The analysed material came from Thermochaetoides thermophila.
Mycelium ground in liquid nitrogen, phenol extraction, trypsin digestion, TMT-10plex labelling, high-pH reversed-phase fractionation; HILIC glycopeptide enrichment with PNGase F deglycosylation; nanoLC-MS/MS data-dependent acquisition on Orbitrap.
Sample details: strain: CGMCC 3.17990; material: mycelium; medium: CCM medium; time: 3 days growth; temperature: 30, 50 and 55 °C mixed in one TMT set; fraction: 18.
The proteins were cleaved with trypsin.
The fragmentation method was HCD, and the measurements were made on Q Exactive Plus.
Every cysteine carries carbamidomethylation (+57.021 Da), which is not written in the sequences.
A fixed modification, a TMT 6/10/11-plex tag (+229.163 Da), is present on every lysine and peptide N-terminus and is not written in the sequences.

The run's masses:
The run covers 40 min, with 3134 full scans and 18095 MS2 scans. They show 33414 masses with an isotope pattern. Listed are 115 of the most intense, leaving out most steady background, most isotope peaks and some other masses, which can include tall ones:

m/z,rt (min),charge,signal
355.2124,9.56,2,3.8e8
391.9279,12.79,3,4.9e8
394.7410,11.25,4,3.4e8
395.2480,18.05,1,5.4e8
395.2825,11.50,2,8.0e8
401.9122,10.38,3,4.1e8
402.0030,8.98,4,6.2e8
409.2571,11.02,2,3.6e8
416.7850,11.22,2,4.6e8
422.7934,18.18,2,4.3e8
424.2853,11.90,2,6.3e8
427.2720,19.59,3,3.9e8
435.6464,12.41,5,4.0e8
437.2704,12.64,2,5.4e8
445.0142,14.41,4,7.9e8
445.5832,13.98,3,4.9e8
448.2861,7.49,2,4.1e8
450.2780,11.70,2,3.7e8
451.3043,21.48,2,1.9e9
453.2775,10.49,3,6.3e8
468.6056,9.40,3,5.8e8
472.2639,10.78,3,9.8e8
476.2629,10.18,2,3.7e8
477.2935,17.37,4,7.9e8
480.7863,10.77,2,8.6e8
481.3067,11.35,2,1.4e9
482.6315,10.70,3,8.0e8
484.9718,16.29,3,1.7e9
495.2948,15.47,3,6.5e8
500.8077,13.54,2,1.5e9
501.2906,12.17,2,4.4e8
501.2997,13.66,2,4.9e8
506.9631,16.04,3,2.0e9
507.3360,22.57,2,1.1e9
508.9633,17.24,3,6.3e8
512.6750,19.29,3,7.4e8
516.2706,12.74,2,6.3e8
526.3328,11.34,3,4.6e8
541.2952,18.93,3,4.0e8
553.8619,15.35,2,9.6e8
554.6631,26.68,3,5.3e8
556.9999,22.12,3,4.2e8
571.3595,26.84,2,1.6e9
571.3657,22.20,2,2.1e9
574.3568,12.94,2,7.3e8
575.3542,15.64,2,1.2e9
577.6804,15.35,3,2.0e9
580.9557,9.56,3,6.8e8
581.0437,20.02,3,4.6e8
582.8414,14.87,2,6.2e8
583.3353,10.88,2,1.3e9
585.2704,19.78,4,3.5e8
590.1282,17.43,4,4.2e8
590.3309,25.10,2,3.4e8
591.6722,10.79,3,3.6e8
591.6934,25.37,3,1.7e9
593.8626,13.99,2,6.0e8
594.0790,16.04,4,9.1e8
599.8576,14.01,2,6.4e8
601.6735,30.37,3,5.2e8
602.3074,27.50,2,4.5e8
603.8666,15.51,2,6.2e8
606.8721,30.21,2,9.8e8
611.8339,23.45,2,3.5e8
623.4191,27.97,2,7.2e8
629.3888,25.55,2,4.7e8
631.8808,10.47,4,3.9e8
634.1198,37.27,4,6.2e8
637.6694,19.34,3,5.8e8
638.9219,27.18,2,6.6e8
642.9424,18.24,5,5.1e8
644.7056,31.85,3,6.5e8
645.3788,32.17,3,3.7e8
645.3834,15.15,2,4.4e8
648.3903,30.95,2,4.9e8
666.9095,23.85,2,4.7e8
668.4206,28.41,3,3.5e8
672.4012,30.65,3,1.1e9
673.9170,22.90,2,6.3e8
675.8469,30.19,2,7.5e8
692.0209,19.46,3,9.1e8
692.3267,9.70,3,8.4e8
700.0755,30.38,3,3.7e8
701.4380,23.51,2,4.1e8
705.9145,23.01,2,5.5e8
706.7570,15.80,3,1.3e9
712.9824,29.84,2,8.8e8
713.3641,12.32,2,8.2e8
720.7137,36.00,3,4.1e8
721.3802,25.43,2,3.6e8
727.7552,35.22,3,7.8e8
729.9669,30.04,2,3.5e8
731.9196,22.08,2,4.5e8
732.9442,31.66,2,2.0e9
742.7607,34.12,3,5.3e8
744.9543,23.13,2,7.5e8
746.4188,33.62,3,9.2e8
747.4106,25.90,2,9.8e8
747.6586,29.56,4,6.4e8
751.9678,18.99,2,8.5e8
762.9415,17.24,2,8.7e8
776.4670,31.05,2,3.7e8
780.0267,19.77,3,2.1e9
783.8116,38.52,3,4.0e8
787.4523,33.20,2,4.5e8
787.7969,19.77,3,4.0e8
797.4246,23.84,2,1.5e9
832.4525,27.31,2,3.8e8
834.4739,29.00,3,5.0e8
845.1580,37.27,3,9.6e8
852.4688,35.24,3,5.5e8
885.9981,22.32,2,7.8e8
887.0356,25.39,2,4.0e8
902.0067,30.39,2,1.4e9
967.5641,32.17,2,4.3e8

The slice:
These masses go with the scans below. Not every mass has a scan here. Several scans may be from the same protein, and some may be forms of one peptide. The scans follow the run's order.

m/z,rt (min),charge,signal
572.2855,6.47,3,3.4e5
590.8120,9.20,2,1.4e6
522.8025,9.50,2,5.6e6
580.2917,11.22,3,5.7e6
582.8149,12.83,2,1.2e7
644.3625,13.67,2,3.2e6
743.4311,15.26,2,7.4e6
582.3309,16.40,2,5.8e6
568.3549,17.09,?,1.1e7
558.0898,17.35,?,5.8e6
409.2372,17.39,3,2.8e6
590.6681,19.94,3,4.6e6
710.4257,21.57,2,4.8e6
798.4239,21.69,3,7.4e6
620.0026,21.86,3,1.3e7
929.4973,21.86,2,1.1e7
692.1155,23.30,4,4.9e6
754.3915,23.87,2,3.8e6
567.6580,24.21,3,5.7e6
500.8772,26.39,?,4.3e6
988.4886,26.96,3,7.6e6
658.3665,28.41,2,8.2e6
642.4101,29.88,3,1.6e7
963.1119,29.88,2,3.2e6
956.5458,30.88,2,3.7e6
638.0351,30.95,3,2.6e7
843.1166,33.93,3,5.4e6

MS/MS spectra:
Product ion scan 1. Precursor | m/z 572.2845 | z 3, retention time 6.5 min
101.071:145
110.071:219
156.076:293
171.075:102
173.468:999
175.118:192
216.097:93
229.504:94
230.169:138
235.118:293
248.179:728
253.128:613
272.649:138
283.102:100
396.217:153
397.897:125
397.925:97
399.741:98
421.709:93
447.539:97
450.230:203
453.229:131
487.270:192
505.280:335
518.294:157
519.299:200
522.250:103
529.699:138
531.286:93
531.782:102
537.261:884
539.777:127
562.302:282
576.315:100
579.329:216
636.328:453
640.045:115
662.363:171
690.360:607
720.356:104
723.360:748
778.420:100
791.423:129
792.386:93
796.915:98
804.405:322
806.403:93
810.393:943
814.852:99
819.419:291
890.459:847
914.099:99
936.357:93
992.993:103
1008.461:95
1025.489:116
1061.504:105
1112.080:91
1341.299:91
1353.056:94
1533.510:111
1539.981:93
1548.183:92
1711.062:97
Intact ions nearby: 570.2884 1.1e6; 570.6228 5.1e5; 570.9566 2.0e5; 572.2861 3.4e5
Suggested sequence: SSTGQNTSSVSSSTR
Probability: 0.99
Peak assignments: 175.118 y1 +R, 450.230 y4 +SST, 537.261 y5 +S, 636.328 y6 +V, 723.360 y7 +S, 810.393 y8 +S, 1025.489 y10 +NT, 505.280 b3 +SST, 562.302 b4 +G, 690.360 b5 +Q, 804.405 b6 +N, 792.386 y8-H2O, 1008.461 y10-NH3, 487.270 b3-H2O, 1061.504 b9-H2O, 662.363 a5, 101.071 imm. Q, 230.169 cleaved tag

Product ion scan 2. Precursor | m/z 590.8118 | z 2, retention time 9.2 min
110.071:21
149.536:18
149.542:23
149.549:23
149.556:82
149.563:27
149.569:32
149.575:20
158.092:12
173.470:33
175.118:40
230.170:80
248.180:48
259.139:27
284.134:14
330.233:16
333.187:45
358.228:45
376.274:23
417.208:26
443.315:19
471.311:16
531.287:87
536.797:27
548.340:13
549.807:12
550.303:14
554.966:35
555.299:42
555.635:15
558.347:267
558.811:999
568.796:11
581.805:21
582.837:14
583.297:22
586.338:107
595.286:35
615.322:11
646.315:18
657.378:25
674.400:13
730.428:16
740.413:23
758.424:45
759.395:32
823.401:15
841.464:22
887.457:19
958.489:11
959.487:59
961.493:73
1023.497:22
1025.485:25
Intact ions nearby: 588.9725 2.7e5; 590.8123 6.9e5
Suggested sequence: QIDATM[Oxidation]TR
Probability: 0.99
Peak assignments: 175.118 y1 +R, 595.286 y5, 823.401 y7 +ID, 358.228 b1 +Q, 471.311 b2 +I, 586.338 b3 +D, 657.378 b4 +A, 758.424 b5 +T, 158.092 y1-NH3, 259.139 y2-NH3, 531.287 y5-CH4SO, 646.315 y6-CH4SO, 759.395 y7-CH4SO, 740.413 b5-H2O, 841.464 b6-CH4SO, 330.233 a1, 443.315 a2, 558.347 a3, 730.428 a5, 558.811 precursor-CH4SO^2, 581.805 precursor-H2O^2, 230.170 cleaved tag

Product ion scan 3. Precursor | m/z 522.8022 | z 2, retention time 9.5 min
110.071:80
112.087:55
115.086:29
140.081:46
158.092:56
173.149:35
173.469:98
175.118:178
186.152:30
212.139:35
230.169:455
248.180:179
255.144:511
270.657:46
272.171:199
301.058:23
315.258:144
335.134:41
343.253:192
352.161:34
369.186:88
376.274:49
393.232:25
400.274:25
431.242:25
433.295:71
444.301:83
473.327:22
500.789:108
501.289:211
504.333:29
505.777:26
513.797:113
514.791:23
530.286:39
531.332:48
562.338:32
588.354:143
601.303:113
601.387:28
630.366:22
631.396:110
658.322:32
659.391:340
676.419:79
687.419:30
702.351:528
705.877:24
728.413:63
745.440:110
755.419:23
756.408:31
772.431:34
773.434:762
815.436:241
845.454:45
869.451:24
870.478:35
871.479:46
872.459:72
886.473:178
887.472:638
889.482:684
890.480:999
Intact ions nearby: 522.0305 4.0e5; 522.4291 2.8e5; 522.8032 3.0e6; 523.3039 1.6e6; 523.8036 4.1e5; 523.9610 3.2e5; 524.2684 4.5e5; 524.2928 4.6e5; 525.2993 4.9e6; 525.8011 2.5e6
Suggested sequence: LTSGANPR
Probability: 0.99
Peak assignments: 175.118 y1 +R, 272.171 y2 +P, 601.303 y6, 702.351 y7 +T, 343.253 b1 +L, 444.301 b2 +T, 531.332 b3 +S, 588.354 b4 +G, 659.391 b5 +A, 773.434 b6 +N, 870.478 b7 +P, 158.092 y1-NH3, 255.144 y2-NH3, 369.186 y3-NH3, 755.419 b6-H2O, 756.408 b6-NH3, 315.258 a1, 631.396 a5, 745.440 a6, 513.797 precursor-H2O^2, 112.087 imm. R-NH3, 230.169 cleaved tag

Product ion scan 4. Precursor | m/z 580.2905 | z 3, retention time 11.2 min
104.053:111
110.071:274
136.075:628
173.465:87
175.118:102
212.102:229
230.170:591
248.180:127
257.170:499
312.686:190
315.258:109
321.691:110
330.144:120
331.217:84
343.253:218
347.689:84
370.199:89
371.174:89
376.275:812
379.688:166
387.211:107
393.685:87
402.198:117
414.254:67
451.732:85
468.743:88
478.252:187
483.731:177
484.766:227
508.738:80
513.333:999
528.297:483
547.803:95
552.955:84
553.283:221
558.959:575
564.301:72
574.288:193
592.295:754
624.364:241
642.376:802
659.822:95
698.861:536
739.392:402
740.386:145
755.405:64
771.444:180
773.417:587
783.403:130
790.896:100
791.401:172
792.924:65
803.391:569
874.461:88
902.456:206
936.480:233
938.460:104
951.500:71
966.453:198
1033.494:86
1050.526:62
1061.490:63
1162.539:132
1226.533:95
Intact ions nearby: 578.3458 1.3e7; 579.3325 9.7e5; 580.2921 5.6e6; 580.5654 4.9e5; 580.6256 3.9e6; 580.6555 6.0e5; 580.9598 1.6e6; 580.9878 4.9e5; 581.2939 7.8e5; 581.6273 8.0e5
Suggested sequence: TM[Oxidation]NPNYMEHK
Probability: 0.99
Peak assignments: 376.275 y1 +K, 513.333 y2 +H, 257.170 y2^2, 642.376 y3 +E, 321.691 y3^2, 773.417 y4 +M, 387.211 y4^2, 936.480 y5 +Y, 468.743 y5^2, 1050.526 y6 +N, 574.288 y7^2 +P, 331.217 b1 +T, 478.252 b2 +M[Oxidation], 592.295 b3 +N, 803.391 b5 +PN, 966.453 b6 +Y, 1226.533 b8 +ME, 624.364 y3-H2O, 312.686 y3-H2O^2, 755.405 y4-H2O, 1033.494 y6-NH3, 414.254 b2-CH4SO, 528.297 b3-CH4SO, 739.392 b5-CH4SO, 902.456 b6-CH4SO, 1162.539 b8-CH4SO, 564.301 a3, 938.460 a6, 558.959 precursor-CH4SO^3, 212.102 int. NP, 104.053 imm. M, 110.071 imm. H, 136.075 imm. Y, 230.170 cleaved tag

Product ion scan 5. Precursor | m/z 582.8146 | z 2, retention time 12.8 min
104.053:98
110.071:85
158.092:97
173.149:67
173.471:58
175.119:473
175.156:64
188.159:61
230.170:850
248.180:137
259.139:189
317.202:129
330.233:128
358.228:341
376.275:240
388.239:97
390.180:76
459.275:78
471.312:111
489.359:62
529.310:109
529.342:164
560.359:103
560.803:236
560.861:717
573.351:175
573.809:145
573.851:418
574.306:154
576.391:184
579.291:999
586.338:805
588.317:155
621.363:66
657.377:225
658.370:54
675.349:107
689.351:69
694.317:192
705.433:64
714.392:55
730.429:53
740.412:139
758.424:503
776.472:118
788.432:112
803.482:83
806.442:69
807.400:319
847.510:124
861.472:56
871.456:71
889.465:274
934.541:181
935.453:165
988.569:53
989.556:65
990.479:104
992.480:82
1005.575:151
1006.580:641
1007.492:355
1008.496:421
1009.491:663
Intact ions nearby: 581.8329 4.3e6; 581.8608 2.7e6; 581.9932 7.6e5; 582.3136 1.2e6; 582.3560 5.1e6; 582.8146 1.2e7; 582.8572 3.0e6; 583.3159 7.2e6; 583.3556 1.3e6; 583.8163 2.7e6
Against scan 2, this peptide measures about 15.99 Da lighter. Recurring here: that scan's b1, b2, b3, b4, b5 and y1. Shifted by that mass: that scan's y5 to 579.291, y7 to 807.400.
Suggested sequence: QIDATMTR
Probability: 0.99
Peak assignments: 175.119 y1 +R, 579.291 y5, 694.317 y6 +D, 807.400 y7 +I, 358.228 b1 +Q, 471.312 b2 +I, 586.338 b3 +D, 657.377 b4 +A, 758.424 b5 +T, 889.465 b6 +M, 158.092 y1-NH3, 259.139 y2-NH3, 390.180 y3-NH3, 740.412 b5-H2O, 871.456 b6-H2O, 330.233 a1, 730.429 a5, 861.472 a6, 573.809 precursor-H2O^2, 574.306 precursor-NH3^2, 104.053 imm. M, 230.170 cleaved tag

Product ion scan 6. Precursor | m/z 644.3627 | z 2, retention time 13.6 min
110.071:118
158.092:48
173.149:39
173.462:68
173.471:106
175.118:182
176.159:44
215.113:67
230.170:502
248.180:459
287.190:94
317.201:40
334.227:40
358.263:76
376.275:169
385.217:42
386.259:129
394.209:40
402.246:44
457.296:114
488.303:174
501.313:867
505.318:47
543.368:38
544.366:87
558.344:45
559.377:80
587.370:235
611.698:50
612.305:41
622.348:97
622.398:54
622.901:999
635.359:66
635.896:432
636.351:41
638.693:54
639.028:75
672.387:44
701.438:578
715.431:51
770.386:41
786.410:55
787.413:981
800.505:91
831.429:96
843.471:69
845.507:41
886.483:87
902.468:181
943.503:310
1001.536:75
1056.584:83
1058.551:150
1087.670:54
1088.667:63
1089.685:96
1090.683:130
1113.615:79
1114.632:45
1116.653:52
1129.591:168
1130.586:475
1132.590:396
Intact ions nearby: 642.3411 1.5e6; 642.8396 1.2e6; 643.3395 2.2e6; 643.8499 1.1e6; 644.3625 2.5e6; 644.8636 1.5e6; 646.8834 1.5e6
Suggested sequence: GVATNDVGIGR
Probability: 0.99
Peak assignments: 175.118 y1 +R, 402.246 y4 +GIG, 501.313 y5 +V, 831.429 y8 +TND, 902.468 y9 +A, 1001.536 y10 +V, 287.190 b1 +G, 386.259 b2 +V, 457.296 b3 +A, 558.344 b4 +T, 672.387 b5 +N, 787.413 b6 +D, 886.483 b7 +V, 943.503 b8 +G, 1056.584 b9 +I, 1113.615 b10 +G, 158.092 y1-NH3, 215.113 y2-NH3, 385.217 y4-NH3, 770.386 b6-NH3, 358.263 a2, 635.359 precursor-H2O^2, 230.170 cleaved tag

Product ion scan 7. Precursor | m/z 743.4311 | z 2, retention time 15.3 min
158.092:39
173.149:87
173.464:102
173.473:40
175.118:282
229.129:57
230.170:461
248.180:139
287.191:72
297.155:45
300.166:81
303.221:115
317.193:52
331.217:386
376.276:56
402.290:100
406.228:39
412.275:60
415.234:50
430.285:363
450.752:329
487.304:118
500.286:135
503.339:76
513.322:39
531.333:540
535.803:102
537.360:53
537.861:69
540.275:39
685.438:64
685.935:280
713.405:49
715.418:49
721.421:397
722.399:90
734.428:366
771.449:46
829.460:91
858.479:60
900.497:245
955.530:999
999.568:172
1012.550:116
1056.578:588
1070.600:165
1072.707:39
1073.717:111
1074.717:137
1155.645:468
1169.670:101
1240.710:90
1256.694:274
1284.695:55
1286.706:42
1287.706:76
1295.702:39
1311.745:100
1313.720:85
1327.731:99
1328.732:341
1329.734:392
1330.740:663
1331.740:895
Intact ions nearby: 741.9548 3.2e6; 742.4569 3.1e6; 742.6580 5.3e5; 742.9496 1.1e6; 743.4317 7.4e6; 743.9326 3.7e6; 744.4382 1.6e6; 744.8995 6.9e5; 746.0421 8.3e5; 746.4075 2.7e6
Suggested sequence: TVTPSNAVAVAAR
Probability: 0.99
Peak assignments: 175.118 y1 +R, 317.193 y3 +AA, 771.449 y8, 858.479 y9 +S, 955.530 y10 +P, 1056.578 y11 +T, 1155.645 y12 +V, 331.217 b1 +T, 430.285 b2 +V, 531.333 b3 +T, 715.418 b5 +PS, 829.460 b6 +N, 900.497 b7 +A, 999.568 b8 +V, 1070.600 b9 +A, 1169.670 b10 +V, 1240.710 b11 +A, 1311.745 b12 +A, 158.092 y1-NH3, 229.129 y2-NH3, 300.166 y3-NH3, 412.275 b2-H2O, 513.322 b3-H2O, 303.221 a1, 402.290 a2, 503.339 a3, 734.428 precursor-H2O^2, 540.275 int. PSNAVA, 230.170 cleaved tag

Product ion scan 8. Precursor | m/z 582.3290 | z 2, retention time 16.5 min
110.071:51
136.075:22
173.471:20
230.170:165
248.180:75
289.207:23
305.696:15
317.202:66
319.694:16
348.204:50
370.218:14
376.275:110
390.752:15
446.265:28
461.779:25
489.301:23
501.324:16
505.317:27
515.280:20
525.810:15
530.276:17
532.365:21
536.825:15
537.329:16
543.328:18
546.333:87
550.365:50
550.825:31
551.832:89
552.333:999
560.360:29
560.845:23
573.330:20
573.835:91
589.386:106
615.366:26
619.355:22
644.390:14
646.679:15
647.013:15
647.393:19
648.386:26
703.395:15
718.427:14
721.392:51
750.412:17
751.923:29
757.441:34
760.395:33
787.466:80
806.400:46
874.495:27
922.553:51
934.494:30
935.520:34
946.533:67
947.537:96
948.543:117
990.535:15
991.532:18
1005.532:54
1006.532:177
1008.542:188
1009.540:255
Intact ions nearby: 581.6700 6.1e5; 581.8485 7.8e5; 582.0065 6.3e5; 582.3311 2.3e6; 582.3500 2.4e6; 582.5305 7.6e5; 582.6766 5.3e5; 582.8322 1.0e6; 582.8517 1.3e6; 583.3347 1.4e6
Suggested sequence: no confident match

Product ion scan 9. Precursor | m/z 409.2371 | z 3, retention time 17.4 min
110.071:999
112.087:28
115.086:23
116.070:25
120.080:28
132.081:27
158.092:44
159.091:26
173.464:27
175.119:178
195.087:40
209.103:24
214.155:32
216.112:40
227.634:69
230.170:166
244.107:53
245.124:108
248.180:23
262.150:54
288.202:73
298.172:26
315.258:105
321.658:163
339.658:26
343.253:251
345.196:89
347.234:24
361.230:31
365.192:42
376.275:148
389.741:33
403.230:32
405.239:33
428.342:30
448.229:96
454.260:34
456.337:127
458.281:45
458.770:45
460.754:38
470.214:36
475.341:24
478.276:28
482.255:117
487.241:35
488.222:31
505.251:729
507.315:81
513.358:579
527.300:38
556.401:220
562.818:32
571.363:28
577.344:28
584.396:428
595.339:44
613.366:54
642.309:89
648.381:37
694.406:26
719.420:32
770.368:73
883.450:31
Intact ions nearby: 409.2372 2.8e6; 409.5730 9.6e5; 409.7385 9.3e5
Suggested sequence: LIGAHGWSR
Probability: 0.99
Peak assignments: 175.119 y1 +R, 262.150 y2 +S, 448.229 y3 +W, 505.251 y4 +G, 642.309 y5 +H, 321.658 y5^2, 770.368 y7 +GA, 883.450 y8 +I, 343.253 b1 +L, 456.337 b2 +I, 513.358 b3 +G, 584.396 b4 +A, 361.230 b5^2 +H, 389.741 b6^2 +G, 158.092 y1-NH3, 245.124 y2-NH3, 487.241 y4-H2O, 488.222 y4-NH3, 315.258 a1, 428.342 a2, 556.401 a4, 403.230 precursor-H2O^3, 195.087 int. HG, 209.103 int. AH, 216.112 int. GW-CO, 244.107 int. GW, 110.071 imm. H, 112.087 imm. R-NH3, 159.091 imm. W, 230.170 cleaved tag

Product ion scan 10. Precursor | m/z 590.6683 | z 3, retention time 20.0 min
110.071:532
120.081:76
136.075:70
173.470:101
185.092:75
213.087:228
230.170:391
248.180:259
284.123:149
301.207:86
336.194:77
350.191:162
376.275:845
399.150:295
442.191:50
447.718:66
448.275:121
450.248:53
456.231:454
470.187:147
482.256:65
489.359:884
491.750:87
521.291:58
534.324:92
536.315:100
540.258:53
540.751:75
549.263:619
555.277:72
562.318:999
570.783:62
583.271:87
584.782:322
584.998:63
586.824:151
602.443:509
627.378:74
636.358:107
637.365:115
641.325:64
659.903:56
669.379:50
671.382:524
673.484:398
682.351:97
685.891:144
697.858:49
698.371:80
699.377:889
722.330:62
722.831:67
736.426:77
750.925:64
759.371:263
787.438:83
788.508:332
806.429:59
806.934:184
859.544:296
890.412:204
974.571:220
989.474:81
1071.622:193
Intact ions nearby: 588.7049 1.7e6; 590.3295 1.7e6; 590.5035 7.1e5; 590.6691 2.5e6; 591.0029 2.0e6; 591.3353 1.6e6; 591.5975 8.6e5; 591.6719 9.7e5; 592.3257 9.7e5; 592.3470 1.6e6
Suggested sequence: AFNHPDADALIK
Probability: 0.99
Peak assignments: 376.275 y1 +K, 489.359 y2 +I, 602.443 y3 +L, 673.484 y4 +A, 788.508 y5 +D, 859.544 y6 +A, 974.571 y7 +D, 1071.622 y8 +P, 536.315 y8^2, 301.207 b1 +A, 448.275 b2 +F, 562.318 b3 +N, 699.377 b4 +H, 350.191 b4^2, 456.231 b6^2 +PD, 491.750 b7^2 +A, 549.263 b8^2 +D, 584.782 b9^2 +A, 641.325 b10^2 +L, 682.351 b4-NH3, 447.718 b6-NH3^2, 540.258 b8-H2O^2, 540.751 b8-NH3^2, 534.324 a3, 671.382 a4, 584.998 precursor-NH3^3, 185.092 int. PD-CO, 213.087 int. PD, 284.123 int. PDA, 399.150 int. PDAD, 470.187 int. PDADA, 583.271 int. PDADAL, 110.071 imm. H, 120.081 imm. F, 230.170 cleaved tag

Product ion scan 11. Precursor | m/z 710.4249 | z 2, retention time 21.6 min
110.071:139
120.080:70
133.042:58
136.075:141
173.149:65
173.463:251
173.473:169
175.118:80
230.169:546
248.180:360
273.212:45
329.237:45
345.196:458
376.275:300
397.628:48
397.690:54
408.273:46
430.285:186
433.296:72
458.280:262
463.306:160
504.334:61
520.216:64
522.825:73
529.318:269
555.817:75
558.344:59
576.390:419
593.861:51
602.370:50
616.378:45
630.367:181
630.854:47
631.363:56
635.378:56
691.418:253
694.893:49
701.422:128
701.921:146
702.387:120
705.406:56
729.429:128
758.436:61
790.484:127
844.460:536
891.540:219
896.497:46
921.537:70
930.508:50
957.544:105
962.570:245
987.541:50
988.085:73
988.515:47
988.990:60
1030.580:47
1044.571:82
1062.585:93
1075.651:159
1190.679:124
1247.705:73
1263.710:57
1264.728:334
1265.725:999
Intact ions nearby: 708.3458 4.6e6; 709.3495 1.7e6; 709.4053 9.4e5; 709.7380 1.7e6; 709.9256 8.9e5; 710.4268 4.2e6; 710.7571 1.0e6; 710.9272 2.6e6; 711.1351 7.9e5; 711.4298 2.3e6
Suggested sequence: DIATVDLSK
Probability: 0.99
Peak assignments: 376.275 y1 +K, 463.306 y2 +S, 576.390 y3 +L, 691.418 y4 +D, 790.484 y5 +V, 891.540 y6 +T, 962.570 y7 +A, 1075.651 y8 +I, 345.196 b1 +D, 458.280 b2 +I, 529.318 b3 +A, 630.367 b4 +T, 729.429 b5 +V, 844.460 b6 +D, 957.544 b7 +L, 1044.571 b8 +S, 430.285 a2, 602.370 a4, 701.422 precursor-H2O^2, 230.169 cleaved tag, 701.921 precursor-H2O^2+i

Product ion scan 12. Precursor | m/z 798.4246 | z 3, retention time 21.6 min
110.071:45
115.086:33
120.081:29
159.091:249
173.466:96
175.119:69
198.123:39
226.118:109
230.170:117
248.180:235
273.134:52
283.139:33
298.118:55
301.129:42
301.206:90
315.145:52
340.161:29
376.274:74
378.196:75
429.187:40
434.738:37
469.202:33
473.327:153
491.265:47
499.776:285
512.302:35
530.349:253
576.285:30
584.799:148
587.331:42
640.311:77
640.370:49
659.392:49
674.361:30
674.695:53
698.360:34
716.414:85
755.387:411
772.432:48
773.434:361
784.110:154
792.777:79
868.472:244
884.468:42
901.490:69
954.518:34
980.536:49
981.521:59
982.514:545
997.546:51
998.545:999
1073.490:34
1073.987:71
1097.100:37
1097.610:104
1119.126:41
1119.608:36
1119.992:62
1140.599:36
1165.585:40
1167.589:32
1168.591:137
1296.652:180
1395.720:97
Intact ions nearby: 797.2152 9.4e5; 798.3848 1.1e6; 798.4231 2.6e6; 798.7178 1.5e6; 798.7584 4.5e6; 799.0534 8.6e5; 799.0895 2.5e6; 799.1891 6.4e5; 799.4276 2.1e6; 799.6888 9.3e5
Suggested sequence: APNQDINWQVPQGGEGPK
Probability: 0.99
Peak assignments: 376.274 y1 +K, 473.327 y2 +P, 530.349 y3 +G, 659.392 y4 +E, 716.414 y5 +G, 773.434 y6 +G, 901.490 y7 +Q, 998.545 y8 +P, 499.776 y8^2, 1097.610 y9 +V, 698.360 y17^3, 301.206 b1 +A, 512.302 b3 +PN, 755.387 b5 +QD, 868.472 b6 +I, 982.514 b7 +N, 1168.591 b8 +W, 1296.652 b9 +Q, 1395.720 b10 +V, 884.468 y7-NH3, 980.536 y8-H2O, 981.521 y8-NH3, 491.265 y8-NH3^2, 954.518 a7, 1140.599 a8, 198.123 int. PQ-CO, 226.118 int. PQ, 273.134 int. NW-CO, 283.139 int. PQG, 301.129 int. NW, 315.145 int. WQ, 340.161 int. PNQ, 429.187 int. NWQ, 469.202 int. PQGGE, 159.091 imm. W, 230.170 cleaved tag

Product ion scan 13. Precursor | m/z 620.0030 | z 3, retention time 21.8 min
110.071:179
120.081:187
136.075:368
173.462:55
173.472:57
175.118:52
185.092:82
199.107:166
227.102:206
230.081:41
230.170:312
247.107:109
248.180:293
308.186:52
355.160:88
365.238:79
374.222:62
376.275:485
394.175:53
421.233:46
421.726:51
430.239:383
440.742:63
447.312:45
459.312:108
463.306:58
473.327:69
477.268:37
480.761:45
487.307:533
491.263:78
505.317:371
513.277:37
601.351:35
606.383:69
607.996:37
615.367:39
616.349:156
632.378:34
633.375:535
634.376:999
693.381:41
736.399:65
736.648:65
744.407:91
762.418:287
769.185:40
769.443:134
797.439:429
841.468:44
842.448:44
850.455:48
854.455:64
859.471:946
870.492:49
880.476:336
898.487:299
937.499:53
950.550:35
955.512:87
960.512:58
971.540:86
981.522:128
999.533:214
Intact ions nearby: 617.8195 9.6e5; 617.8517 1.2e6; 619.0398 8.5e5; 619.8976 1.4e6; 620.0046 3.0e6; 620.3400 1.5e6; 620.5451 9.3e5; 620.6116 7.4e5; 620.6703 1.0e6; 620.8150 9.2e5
Suggested sequence: SGIFYTTPEQEK
Probability: 0.99
Peak assignments: 376.275 y1 +K, 505.317 y2 +E, 633.375 y3 +Q, 762.418 y4 +E, 859.471 y5 +P, 430.239 y5^2, 960.512 y6 +T, 480.761 y6^2, 374.222 b2 +SG, 487.307 b3 +I, 634.376 b4 +F, 797.439 b5 +Y, 898.487 b6 +T, 999.533 b7 +T, 615.367 y3-H2O, 616.349 y3-NH3, 308.186 y3-H2O^2, 744.407 y4-H2O, 841.468 y5-H2O, 842.448 y5-NH3, 421.233 y5-H2O^2, 421.726 y5-NH3^2, 880.476 b6-H2O, 981.522 b7-H2O, 459.312 a3, 606.383 a4, 769.443 a5, 870.492 a6, 971.540 a7, 199.107 int. TP, 227.102 int. PE, 355.160 int. PEQ, 120.081 imm. F, 136.075 imm. Y, 230.170 cleaved tag

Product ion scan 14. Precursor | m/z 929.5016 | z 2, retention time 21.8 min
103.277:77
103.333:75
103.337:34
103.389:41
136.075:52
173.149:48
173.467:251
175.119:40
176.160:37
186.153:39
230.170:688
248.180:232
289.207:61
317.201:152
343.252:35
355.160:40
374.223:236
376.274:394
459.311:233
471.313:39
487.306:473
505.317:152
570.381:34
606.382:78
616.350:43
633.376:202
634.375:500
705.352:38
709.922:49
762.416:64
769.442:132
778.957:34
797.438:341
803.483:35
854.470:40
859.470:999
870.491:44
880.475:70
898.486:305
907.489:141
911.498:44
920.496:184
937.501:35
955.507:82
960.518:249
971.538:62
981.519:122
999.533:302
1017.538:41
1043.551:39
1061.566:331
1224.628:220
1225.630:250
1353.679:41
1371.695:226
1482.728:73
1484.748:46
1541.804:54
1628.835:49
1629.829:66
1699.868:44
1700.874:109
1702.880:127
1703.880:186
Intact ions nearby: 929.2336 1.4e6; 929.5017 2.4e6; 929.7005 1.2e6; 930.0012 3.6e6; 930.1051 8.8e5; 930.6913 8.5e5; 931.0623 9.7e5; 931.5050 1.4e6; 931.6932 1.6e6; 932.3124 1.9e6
The same neutral mass as scan 13, in a different charge state and at about the same time. Recurring here: scan 13's b6, b7, y1, y2, y3, y4, y5 and y6.
Suggested sequence: SGIFYTTPEQEK
Probability: 0.99
Peak assignments: 376.274 y1 +K, 505.317 y2 +E, 633.376 y3 +Q, 762.416 y4 +E, 859.470 y5 +P, 960.518 y6 +T, 1061.566 y7 +T, 1224.628 y8 +Y, 1371.695 y9 +F, 1541.804 y11 +GI, 317.201 b1 +S, 374.223 b2 +G, 487.306 b3 +I, 634.375 b4 +F, 797.438 b5 +Y, 898.486 b6 +T, 999.533 b7 +T, 1225.630 b9 +PE, 1353.679 b10 +Q, 1482.728 b11 +E, 616.350 y3-NH3, 1043.551 y7-H2O, 880.475 b6-H2O, 981.519 b7-H2O, 289.207 a1, 459.311 a3, 606.382 a4, 769.442 a5, 870.491 a6, 971.538 a7, 920.496 precursor-H2O^2, 355.160 int. PEQ, 136.075 imm. Y, 230.170 cleaved tag

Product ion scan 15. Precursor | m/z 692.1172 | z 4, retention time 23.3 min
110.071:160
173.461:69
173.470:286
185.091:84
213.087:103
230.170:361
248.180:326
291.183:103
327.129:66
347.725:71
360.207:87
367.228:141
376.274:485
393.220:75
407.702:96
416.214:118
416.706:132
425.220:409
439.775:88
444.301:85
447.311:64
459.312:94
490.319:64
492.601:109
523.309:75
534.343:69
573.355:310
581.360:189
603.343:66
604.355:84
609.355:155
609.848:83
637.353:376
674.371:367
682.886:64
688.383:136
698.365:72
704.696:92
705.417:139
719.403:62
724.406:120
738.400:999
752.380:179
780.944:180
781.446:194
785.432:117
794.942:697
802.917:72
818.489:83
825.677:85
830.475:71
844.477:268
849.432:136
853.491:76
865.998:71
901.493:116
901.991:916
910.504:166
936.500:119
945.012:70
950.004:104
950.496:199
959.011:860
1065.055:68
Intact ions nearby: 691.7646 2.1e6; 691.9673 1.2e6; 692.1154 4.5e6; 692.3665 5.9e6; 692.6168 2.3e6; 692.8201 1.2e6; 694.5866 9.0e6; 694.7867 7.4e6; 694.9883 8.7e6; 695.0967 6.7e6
Suggested sequence: HLELRPGWEQLVDNPDNM[Oxidation]K
Probability: 0.99
Peak assignments: 376.274 y1 +K, 523.309 y2 +M[Oxidation], 637.353 y3 +N, 752.380 y4 +D, 849.432 y5 +P, 425.220 y5^2, 367.228 b1 +H, 609.355 b3 +LE, 439.775 b5^2 +LR, 609.848 b8^2 +PGW, 674.371 b9^2 +E, 738.400 b10^2 +Q, 492.601 b10^3, 794.942 b11^2 +L, 844.477 b12^2 +V, 901.991 b13^2 +D, 959.011 b14^2 +N, 1065.055 b16^2 +PD, 459.312 y2-CH4SO, 573.355 y3-CH4SO, 688.383 y4-CH4SO, 785.432 y5-CH4SO, 393.220 y5-CH4SO^2, 416.214 y5-H2O^2, 416.706 y5-NH3^2, 950.004 b14-H2O^2, 950.496 b14-NH3^2, 581.360 a3, 185.091 int. PD-CO, 213.087 int. PD, 327.129 int. DNP, 110.071 imm. H, 230.170 cleaved tag

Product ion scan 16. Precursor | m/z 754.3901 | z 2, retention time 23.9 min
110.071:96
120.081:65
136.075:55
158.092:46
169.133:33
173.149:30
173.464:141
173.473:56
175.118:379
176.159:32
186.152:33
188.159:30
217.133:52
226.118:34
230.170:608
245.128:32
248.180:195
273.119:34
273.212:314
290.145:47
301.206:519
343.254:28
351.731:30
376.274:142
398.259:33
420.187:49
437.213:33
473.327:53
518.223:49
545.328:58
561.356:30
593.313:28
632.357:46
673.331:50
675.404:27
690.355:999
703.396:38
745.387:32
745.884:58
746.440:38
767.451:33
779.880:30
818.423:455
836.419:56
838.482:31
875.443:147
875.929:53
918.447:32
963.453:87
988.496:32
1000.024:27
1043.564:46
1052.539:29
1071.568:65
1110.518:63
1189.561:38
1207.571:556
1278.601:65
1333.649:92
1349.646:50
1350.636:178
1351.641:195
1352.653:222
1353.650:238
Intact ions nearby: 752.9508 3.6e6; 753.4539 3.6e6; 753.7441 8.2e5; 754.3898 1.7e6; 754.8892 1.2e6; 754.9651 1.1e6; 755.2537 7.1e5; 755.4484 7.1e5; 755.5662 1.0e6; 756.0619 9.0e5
Suggested sequence: APFSADGPVFDR
Probability: 0.99
Peak assignments: 175.118 y1 +R, 290.145 y2 +D, 437.213 y3 +F, 690.355 y6 +GPV, 963.453 y9 +SAD, 1110.518 y10 +F, 1207.571 y11 +P, 301.206 b1 +A, 398.259 b2 +P, 545.328 b3 +F, 632.357 b4 +S, 703.396 b5 +A, 818.423 b6 +D, 875.443 b7 +G, 1071.568 b9 +PV, 1333.649 b11 +FD, 158.092 y1-NH3, 273.119 y2-NH3, 420.187 y3-NH3, 673.331 y6-NH3, 1189.561 y11-H2O, 273.212 a1, 675.404 a5, 1043.564 a9, 745.387 precursor-H2O^2, 217.133 int. PF-CO, 245.128 int. PF, 518.223 int. PFSAD, 120.081 imm. F, 230.170 cleaved tag

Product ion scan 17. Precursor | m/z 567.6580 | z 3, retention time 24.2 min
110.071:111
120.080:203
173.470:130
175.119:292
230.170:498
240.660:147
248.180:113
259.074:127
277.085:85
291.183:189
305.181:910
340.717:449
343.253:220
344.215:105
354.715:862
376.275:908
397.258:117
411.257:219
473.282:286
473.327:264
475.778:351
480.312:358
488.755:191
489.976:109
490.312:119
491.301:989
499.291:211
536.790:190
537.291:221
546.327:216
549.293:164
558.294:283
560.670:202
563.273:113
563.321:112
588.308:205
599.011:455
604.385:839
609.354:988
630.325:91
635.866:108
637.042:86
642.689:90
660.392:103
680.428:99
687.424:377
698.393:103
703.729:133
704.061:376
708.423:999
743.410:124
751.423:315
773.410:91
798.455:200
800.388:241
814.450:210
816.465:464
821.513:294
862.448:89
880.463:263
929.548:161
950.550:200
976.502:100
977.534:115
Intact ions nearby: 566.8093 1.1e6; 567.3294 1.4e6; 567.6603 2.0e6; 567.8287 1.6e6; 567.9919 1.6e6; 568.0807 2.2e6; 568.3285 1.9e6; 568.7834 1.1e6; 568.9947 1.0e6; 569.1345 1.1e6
Suggested sequence: IHEVIEM[Oxidation]LDK
Probability: 0.99
Peak assignments: 376.275 y1 +K, 491.301 y2 +D, 604.385 y3 +L, 751.423 y4 +M[Oxidation], 880.463 y5 +E, 343.253 b1 +I, 480.312 b2 +H, 240.660 b2^2, 609.354 b3 +E, 305.181 b3^2, 708.423 b4 +V, 354.715 b4^2, 821.513 b5 +I, 411.257 b5^2, 950.550 b6 +E, 475.778 b6^2, 549.293 b7^2 +M[Oxidation], 687.424 y4-CH4SO, 816.465 y5-CH4SO, 862.448 y5-H2O, 929.548 y6-CH4SO, 680.428 a4, 546.327 precursor-CH4SO^3, 259.074 int. EM[Oxidation]-H2O, 277.085 int. EM[Oxidation], 110.071 imm. H, 230.170 cleaved tag

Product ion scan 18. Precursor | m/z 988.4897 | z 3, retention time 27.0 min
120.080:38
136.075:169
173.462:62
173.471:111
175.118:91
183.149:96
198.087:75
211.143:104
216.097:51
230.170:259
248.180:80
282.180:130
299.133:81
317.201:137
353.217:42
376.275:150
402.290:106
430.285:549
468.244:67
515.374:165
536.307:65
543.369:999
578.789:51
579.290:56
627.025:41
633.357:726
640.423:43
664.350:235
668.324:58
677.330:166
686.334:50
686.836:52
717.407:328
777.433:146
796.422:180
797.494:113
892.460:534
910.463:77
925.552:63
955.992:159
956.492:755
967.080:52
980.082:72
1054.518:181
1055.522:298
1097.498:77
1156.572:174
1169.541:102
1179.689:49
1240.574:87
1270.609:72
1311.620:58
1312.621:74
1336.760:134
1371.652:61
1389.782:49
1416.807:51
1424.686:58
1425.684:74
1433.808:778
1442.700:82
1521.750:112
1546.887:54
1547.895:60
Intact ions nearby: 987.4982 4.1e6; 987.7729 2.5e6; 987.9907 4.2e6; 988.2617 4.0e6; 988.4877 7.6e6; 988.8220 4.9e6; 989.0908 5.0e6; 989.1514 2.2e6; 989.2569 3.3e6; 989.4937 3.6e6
Suggested sequence: FATDIDYTNTAPLAADGSNYPCK
Probability: 0.99
Peak assignments: 376.275 y1 +K, 536.307 y2 +C, 633.357 y3 +P, 796.422 y4 +Y, 910.463 y5 +N, 1054.518 y7 +GS, 1169.541 y8 +D, 1240.574 y9 +A, 1311.620 y10 +A, 1424.686 y11 +L, 1521.750 y12 +P, 664.350 b4, 777.433 b5 +I, 892.460 b6 +D, 1055.522 b7 +Y, 1156.572 b8 +T, 1270.609 b9 +N, 1371.652 b10 +T, 1442.700 b11 +A, 1425.684 b11-NH3, 282.180 int. APL, 353.217 int. APLA, 468.244 int. PLAAD, 120.080 imm. F, 136.075 imm. Y, 230.170 cleaved tag, 1312.621 y10+i

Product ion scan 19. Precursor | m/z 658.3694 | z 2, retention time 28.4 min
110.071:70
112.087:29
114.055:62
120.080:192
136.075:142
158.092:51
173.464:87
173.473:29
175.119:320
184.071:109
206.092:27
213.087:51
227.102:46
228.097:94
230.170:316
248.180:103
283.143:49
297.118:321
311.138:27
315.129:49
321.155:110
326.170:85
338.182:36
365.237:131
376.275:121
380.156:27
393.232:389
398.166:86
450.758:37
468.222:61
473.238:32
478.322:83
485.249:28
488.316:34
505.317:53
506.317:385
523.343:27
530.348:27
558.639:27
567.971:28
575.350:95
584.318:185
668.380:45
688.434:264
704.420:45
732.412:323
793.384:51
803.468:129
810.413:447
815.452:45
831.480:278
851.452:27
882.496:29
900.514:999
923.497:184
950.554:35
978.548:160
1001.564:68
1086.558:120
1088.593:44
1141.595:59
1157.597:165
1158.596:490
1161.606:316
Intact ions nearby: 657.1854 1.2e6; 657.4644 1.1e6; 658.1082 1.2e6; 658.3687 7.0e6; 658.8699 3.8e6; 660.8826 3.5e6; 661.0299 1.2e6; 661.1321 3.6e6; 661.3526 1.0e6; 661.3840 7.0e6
Suggested sequence: YIPEVFYR
Probability: 0.90
Peak assignments: 175.119 y1 +R, 338.182 y2 +Y, 485.249 y3 +F, 584.318 y4 +V, 810.413 y6 +PE, 923.497 y7 +I, 393.232 b1 +Y, 506.317 b2 +I, 732.412 b4 +PE, 831.480 b5 +V, 978.548 b6 +F, 158.092 y1-NH3, 321.155 y2-NH3, 468.222 y3-NH3, 793.384 y6-NH3, 365.237 a1, 478.322 a2, 704.420 a4, 950.554 a6, 227.102 int. PE, 283.143 int. FY-CO, 311.138 int. FY, 326.170 int. PEV, 473.238 int. PEVF, 112.087 imm. R-NH3, 120.080 imm. F, 136.075 imm. Y, 230.170 cleaved tag

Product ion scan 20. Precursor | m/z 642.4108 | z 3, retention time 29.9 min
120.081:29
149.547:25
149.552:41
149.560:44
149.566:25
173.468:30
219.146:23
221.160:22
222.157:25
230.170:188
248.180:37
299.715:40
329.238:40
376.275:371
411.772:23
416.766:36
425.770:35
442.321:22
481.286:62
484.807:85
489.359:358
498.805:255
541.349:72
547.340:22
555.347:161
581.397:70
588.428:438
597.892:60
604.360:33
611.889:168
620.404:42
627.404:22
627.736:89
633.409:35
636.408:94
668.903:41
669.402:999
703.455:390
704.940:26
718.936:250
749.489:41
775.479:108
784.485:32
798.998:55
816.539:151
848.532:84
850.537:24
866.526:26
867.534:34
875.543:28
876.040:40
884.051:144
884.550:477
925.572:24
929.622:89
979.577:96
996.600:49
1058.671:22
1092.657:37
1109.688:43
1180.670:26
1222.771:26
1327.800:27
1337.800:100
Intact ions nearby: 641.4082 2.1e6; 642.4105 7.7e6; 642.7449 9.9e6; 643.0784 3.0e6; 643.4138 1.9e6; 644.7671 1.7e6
Suggested sequence: VIRPATELLDVIK
Probability: 0.99
Peak assignments: 376.275 y1 +K, 489.359 y2 +I, 588.428 y3 +V, 703.455 y4 +D, 816.539 y5 +L, 929.622 y6 +L, 1058.671 y7 +E, 1327.800 y10 +PAT, 798.998 y12^2 +IR, 329.238 b1 +V, 442.321 b2 +I, 299.715 b3^2 +R, 996.600 b7, 498.805 b7^2, 1109.688 b8 +L, 555.347 b8^2, 1222.771 b9 +L, 611.889 b9^2, 1337.800 b10 +D, 669.402 b10^2, 718.936 b11^2 +V, 775.479 b12^2 +I, 581.397 b3-NH3, 749.489 b5-NH3, 850.537 b6-NH3, 425.770 b6-NH3^2, 979.577 b7-NH3, 1092.657 b8-NH3, 636.408 precursor-H2O^3, 230.170 cleaved tag
Likely also present: GILGGIAGGVAGAVGGNK (3+), giving 547.340 y3, 604.360 y4, 627.404 b5, 925.572 b9

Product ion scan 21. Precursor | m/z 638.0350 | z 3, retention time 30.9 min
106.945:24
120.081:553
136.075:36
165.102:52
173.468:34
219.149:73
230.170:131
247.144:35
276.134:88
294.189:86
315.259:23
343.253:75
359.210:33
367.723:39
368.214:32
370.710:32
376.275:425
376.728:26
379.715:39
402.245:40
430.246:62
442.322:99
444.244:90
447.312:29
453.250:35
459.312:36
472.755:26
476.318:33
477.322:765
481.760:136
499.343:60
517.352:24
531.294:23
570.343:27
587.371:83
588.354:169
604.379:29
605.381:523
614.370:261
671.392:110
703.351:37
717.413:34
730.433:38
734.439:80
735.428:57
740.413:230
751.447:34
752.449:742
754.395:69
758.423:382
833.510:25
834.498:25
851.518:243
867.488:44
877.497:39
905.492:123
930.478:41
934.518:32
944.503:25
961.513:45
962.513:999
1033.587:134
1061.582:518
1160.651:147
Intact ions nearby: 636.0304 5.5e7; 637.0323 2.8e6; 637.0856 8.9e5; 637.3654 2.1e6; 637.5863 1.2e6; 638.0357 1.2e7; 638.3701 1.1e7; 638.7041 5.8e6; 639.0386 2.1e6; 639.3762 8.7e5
Suggested sequence: IVGN[Deamidated]GSFGVVFQTK
Probability: 0.99
Peak assignments: 376.275 y1 +K, 477.322 y2 +T, 605.381 y3 +Q, 752.449 y4 +F, 376.728 y4^2, 851.518 y5 +V, 343.253 b1 +I, 442.322 b2 +V, 499.343 b3 +G, 614.370 b4 +N[Deamidated], 671.392 b5 +G, 758.423 b6 +S, 905.492 b7 +F, 962.513 b8 +G, 1061.582 b9 +V, 1160.651 b10 +V, 459.312 y2-H2O, 587.371 y3-H2O, 588.354 y3-NH3, 294.189 y3-H2O^2, 734.439 y4-H2O, 735.428 y4-NH3, 367.723 y4-H2O^2, 368.214 y4-NH3^2, 833.510 y5-H2O, 834.498 y5-NH3, 740.413 b6-H2O, 944.503 b8-H2O, 315.259 a1, 730.433 a6, 877.497 a7, 934.518 a8, 1033.587 a9, 219.149 int. VF-CO, 247.144 int. VF, 276.134 int. FQ, 120.081 imm. F, 230.170 cleaved tag

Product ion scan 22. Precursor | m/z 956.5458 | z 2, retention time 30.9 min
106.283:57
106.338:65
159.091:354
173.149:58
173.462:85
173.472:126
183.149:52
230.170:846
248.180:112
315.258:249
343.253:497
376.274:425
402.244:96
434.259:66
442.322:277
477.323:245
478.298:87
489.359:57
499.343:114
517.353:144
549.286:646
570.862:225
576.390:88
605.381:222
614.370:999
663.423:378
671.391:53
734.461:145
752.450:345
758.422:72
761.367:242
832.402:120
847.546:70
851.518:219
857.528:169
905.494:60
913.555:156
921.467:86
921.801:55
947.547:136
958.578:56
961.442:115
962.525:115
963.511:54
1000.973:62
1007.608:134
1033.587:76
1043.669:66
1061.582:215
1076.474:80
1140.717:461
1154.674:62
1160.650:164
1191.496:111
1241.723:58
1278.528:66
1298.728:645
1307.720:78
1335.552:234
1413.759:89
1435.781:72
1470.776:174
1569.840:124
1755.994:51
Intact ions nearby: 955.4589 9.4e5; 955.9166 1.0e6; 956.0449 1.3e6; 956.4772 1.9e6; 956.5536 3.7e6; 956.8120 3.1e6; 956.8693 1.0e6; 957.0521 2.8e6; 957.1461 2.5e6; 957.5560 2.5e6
Same neutral mass as scan 21, in a different charge state and at about the same time. Shared peaks include scan 21's b7, b9, b10, y1, y2, y3, y4 and y5.
Suggested sequence: IVGN[Deamidated]GSFGVVFQTK
Probability: 0.99
Peak assignments: 376.274 y1 +K, 477.323 y2 +T, 605.381 y3 +Q, 752.450 y4 +F, 851.518 y5 +V, 1007.608 y7 +GV, 1154.674 y8 +F, 1298.728 y10 +GS, 1413.759 y11 +N[Deamidated], 1470.776 y12 +G, 1569.840 y13 +V, 343.253 b1 +I, 442.322 b2 +V, 499.343 b3 +G, 614.370 b4 +N[Deamidated], 671.391 b5 +G, 758.422 b6 +S, 905.494 b7 +F, 1061.582 b9 +GV, 1160.650 b10 +V, 1307.720 b11 +F, 1435.781 b12 +Q, 315.258 a1, 1033.587 a9, 947.547 precursor-H2O^2, 230.170 cleaved tag

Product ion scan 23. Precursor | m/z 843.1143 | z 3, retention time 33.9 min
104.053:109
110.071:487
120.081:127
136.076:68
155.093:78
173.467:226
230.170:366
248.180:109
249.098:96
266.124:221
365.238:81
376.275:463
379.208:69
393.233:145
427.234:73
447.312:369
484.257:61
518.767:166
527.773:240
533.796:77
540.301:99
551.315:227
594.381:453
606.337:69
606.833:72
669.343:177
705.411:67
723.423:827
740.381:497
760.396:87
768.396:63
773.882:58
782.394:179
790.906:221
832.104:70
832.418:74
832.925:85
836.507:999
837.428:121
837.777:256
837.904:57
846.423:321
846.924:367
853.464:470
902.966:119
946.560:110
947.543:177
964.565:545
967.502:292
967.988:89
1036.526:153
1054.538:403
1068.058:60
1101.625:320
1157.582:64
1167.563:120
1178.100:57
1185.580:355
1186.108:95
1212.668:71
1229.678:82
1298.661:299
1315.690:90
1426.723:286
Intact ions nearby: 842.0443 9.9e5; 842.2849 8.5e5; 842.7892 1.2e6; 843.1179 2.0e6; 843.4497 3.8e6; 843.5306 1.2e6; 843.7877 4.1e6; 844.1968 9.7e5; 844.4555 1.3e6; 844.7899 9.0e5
Suggested sequence: YFEAINSMLQHQIEFAK
Probability: 0.99
Peak assignments: 376.275 y1 +K, 447.312 y2 +A, 594.381 y3 +F, 723.423 y4 +E, 836.507 y5 +I, 964.565 y6 +Q, 1101.625 y7 +H, 551.315 y7^2, 1229.678 y8 +Q, 1068.058 y16^2, 393.233 b1 +Y, 540.301 b2 +F, 669.343 b3 +E, 740.381 b4 +A, 853.464 b5 +I, 967.502 b6 +N, 1054.538 b7 +S, 1185.580 b8 +M, 1298.661 b9 +L, 1426.723 b10 +Q, 782.394 b11^2 +H, 846.423 b12^2 +Q, 902.966 b13^2 +I, 705.411 y4-H2O, 946.560 y6-H2O, 947.543 y6-NH3, 606.337 y8-H2O^2, 606.833 y8-NH3^2, 1036.526 b7-H2O, 1167.563 b8-H2O, 773.882 b11-NH3^2, 837.904 b12-NH3^2, 365.238 a1, 1157.582 a8, 266.124 int. QH, 379.208 int. LQH, 104.053 imm. M, 110.071 imm. H, 120.081 imm. F, 136.076 imm. Y, 230.170 cleaved tag, 846.924 b12^2+i

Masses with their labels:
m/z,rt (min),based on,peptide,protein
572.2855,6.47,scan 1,SSTGQNTSSVSSSTR,Uncharacterized protein (G0SEN3)
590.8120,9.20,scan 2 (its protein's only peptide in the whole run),QIDATM[Oxidation]TR,Protein phosphatase 1 regulatory subunit 7 (G0SCE6) (rests on one peptide)
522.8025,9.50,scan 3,LTSGANPR,Uncharacterized protein (G0SEN3)
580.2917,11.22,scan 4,TM[Oxidation]NPNYMEHK,Glycogen synthase kinase 3-like protein (G0SE04)
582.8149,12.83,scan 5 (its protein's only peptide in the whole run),QIDATMTR,Protein phosphatase 1 regulatory subunit 7 (G0SCE6) (rests on one peptide)
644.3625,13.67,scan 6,GVATNDVGIGR,Electron transfer flavoprotein-ubiquinone oxidoreductase (G0SAL7)
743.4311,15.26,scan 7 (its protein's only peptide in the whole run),TVTPSNAVAVAAR,"Dol-P-Man:Man(5)GlcNAc(2)-PP-Dol alpha-1,3-mannosyltransferase (G0S2L8) (rests on one peptide)"
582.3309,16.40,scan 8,not assigned,-
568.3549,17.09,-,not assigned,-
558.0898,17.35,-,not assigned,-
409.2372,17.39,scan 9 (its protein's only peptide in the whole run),LIGAHGWSR,glycerol-3-phosphate dehydrogenase (G0RZ04) (rests on one peptide)
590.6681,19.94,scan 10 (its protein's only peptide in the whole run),AFNHPDADALIK,Dedicator of cytokinesis protein 1 (G0S212) (rests on one peptide)
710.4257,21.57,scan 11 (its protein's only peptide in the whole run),DIATVDLSK,Putative UPF0619 GPI-anchored membrane protein (G0SFW3) (rests on one peptide)
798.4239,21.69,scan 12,APNQDINWQVPQGGEGPK,Electron transfer flavoprotein-ubiquinone oxidoreductase (G0SAL7)
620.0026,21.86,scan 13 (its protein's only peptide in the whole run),SGIFYTTPEQEK,peptide-methionine (S)-S-oxide reductase (G0SI17) (rests on one peptide)
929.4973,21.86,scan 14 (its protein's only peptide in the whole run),SGIFYTTPEQEK,peptide-methionine (S)-S-oxide reductase (G0SI17) (rests on one peptide)
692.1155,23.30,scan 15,HLELRPGWEQLVDNPDNM[Oxidation]K,MEMO1 family protein (G0SAX0)
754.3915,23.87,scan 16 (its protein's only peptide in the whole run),APFSADGPVFDR,RNA recognition motif-containing protein (G0S5V0) (rests on one peptide)
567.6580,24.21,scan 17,IHEVIEM[Oxidation]LDK,MEMO1 family protein (G0SAX0)
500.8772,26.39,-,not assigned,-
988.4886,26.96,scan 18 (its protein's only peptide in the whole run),FATDIDYTNTAPLAADGSNYPCK,Extracellular protein (G0S225) (rests on one peptide)
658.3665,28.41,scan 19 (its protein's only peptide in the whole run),YIPEVFYR,Nuclear protein localization protein 4 (G0S0B4) (rests on one peptide)
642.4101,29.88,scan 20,VIRPATELLDVIK,Putative hmp1 protein (G0SDC0)
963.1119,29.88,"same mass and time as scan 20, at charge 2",VIRPATELLDVIK,Putative hmp1 protein (G0SDC0)
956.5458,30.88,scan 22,IVGN[Deamidated]GSFGVVFQTK,Glycogen synthase kinase 3-like protein (G0SE04)
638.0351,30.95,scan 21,IVGN[Deamidated]GSFGVVFQTK,Glycogen synthase kinase 3-like protein (G0SE04)
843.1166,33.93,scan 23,YFEAINSMLQHQIEFAK,Putative hmp1 protein (G0SDC0)

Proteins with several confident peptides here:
- Scans 1 and 3: 2 peptides of Uncharacterized protein (CTHT_0064360, G0SEN3, Chaetomium thermophilum). These scans cover residues 136-158 of its 416 residues.
- Scans 4, 21 and 22: 2 peptides of Glycogen synthase kinase 3-like protein (CTHT_0061960, G0SE04, Chaetomium thermophilum). These scans cover residues 40-53 and 262-271 of its 394 residues.
- Scans 6 and 12: 2 peptides of Electron transfer flavoprotein-ubiquinone oxidoreductase (CTHT_0042730, G0SAL7, Chaetomium thermophilum). These scans cover residues 243-253 and 622-639 of its 643 residues.
- Scans 15 and 17: 2 peptides of MEMO1 family protein (CTHT_0048080, G0SAX0, Chaetomium thermophilum). These scans cover residues 227-255 of its 337 residues.
- Scans 20 and 23: 2 peptides of Putative hmp1 protein (CTHT_0051240, G0SDC0, Chaetomium thermophilum). These scans cover residues 56-72 and 128-140 of its 644 residues.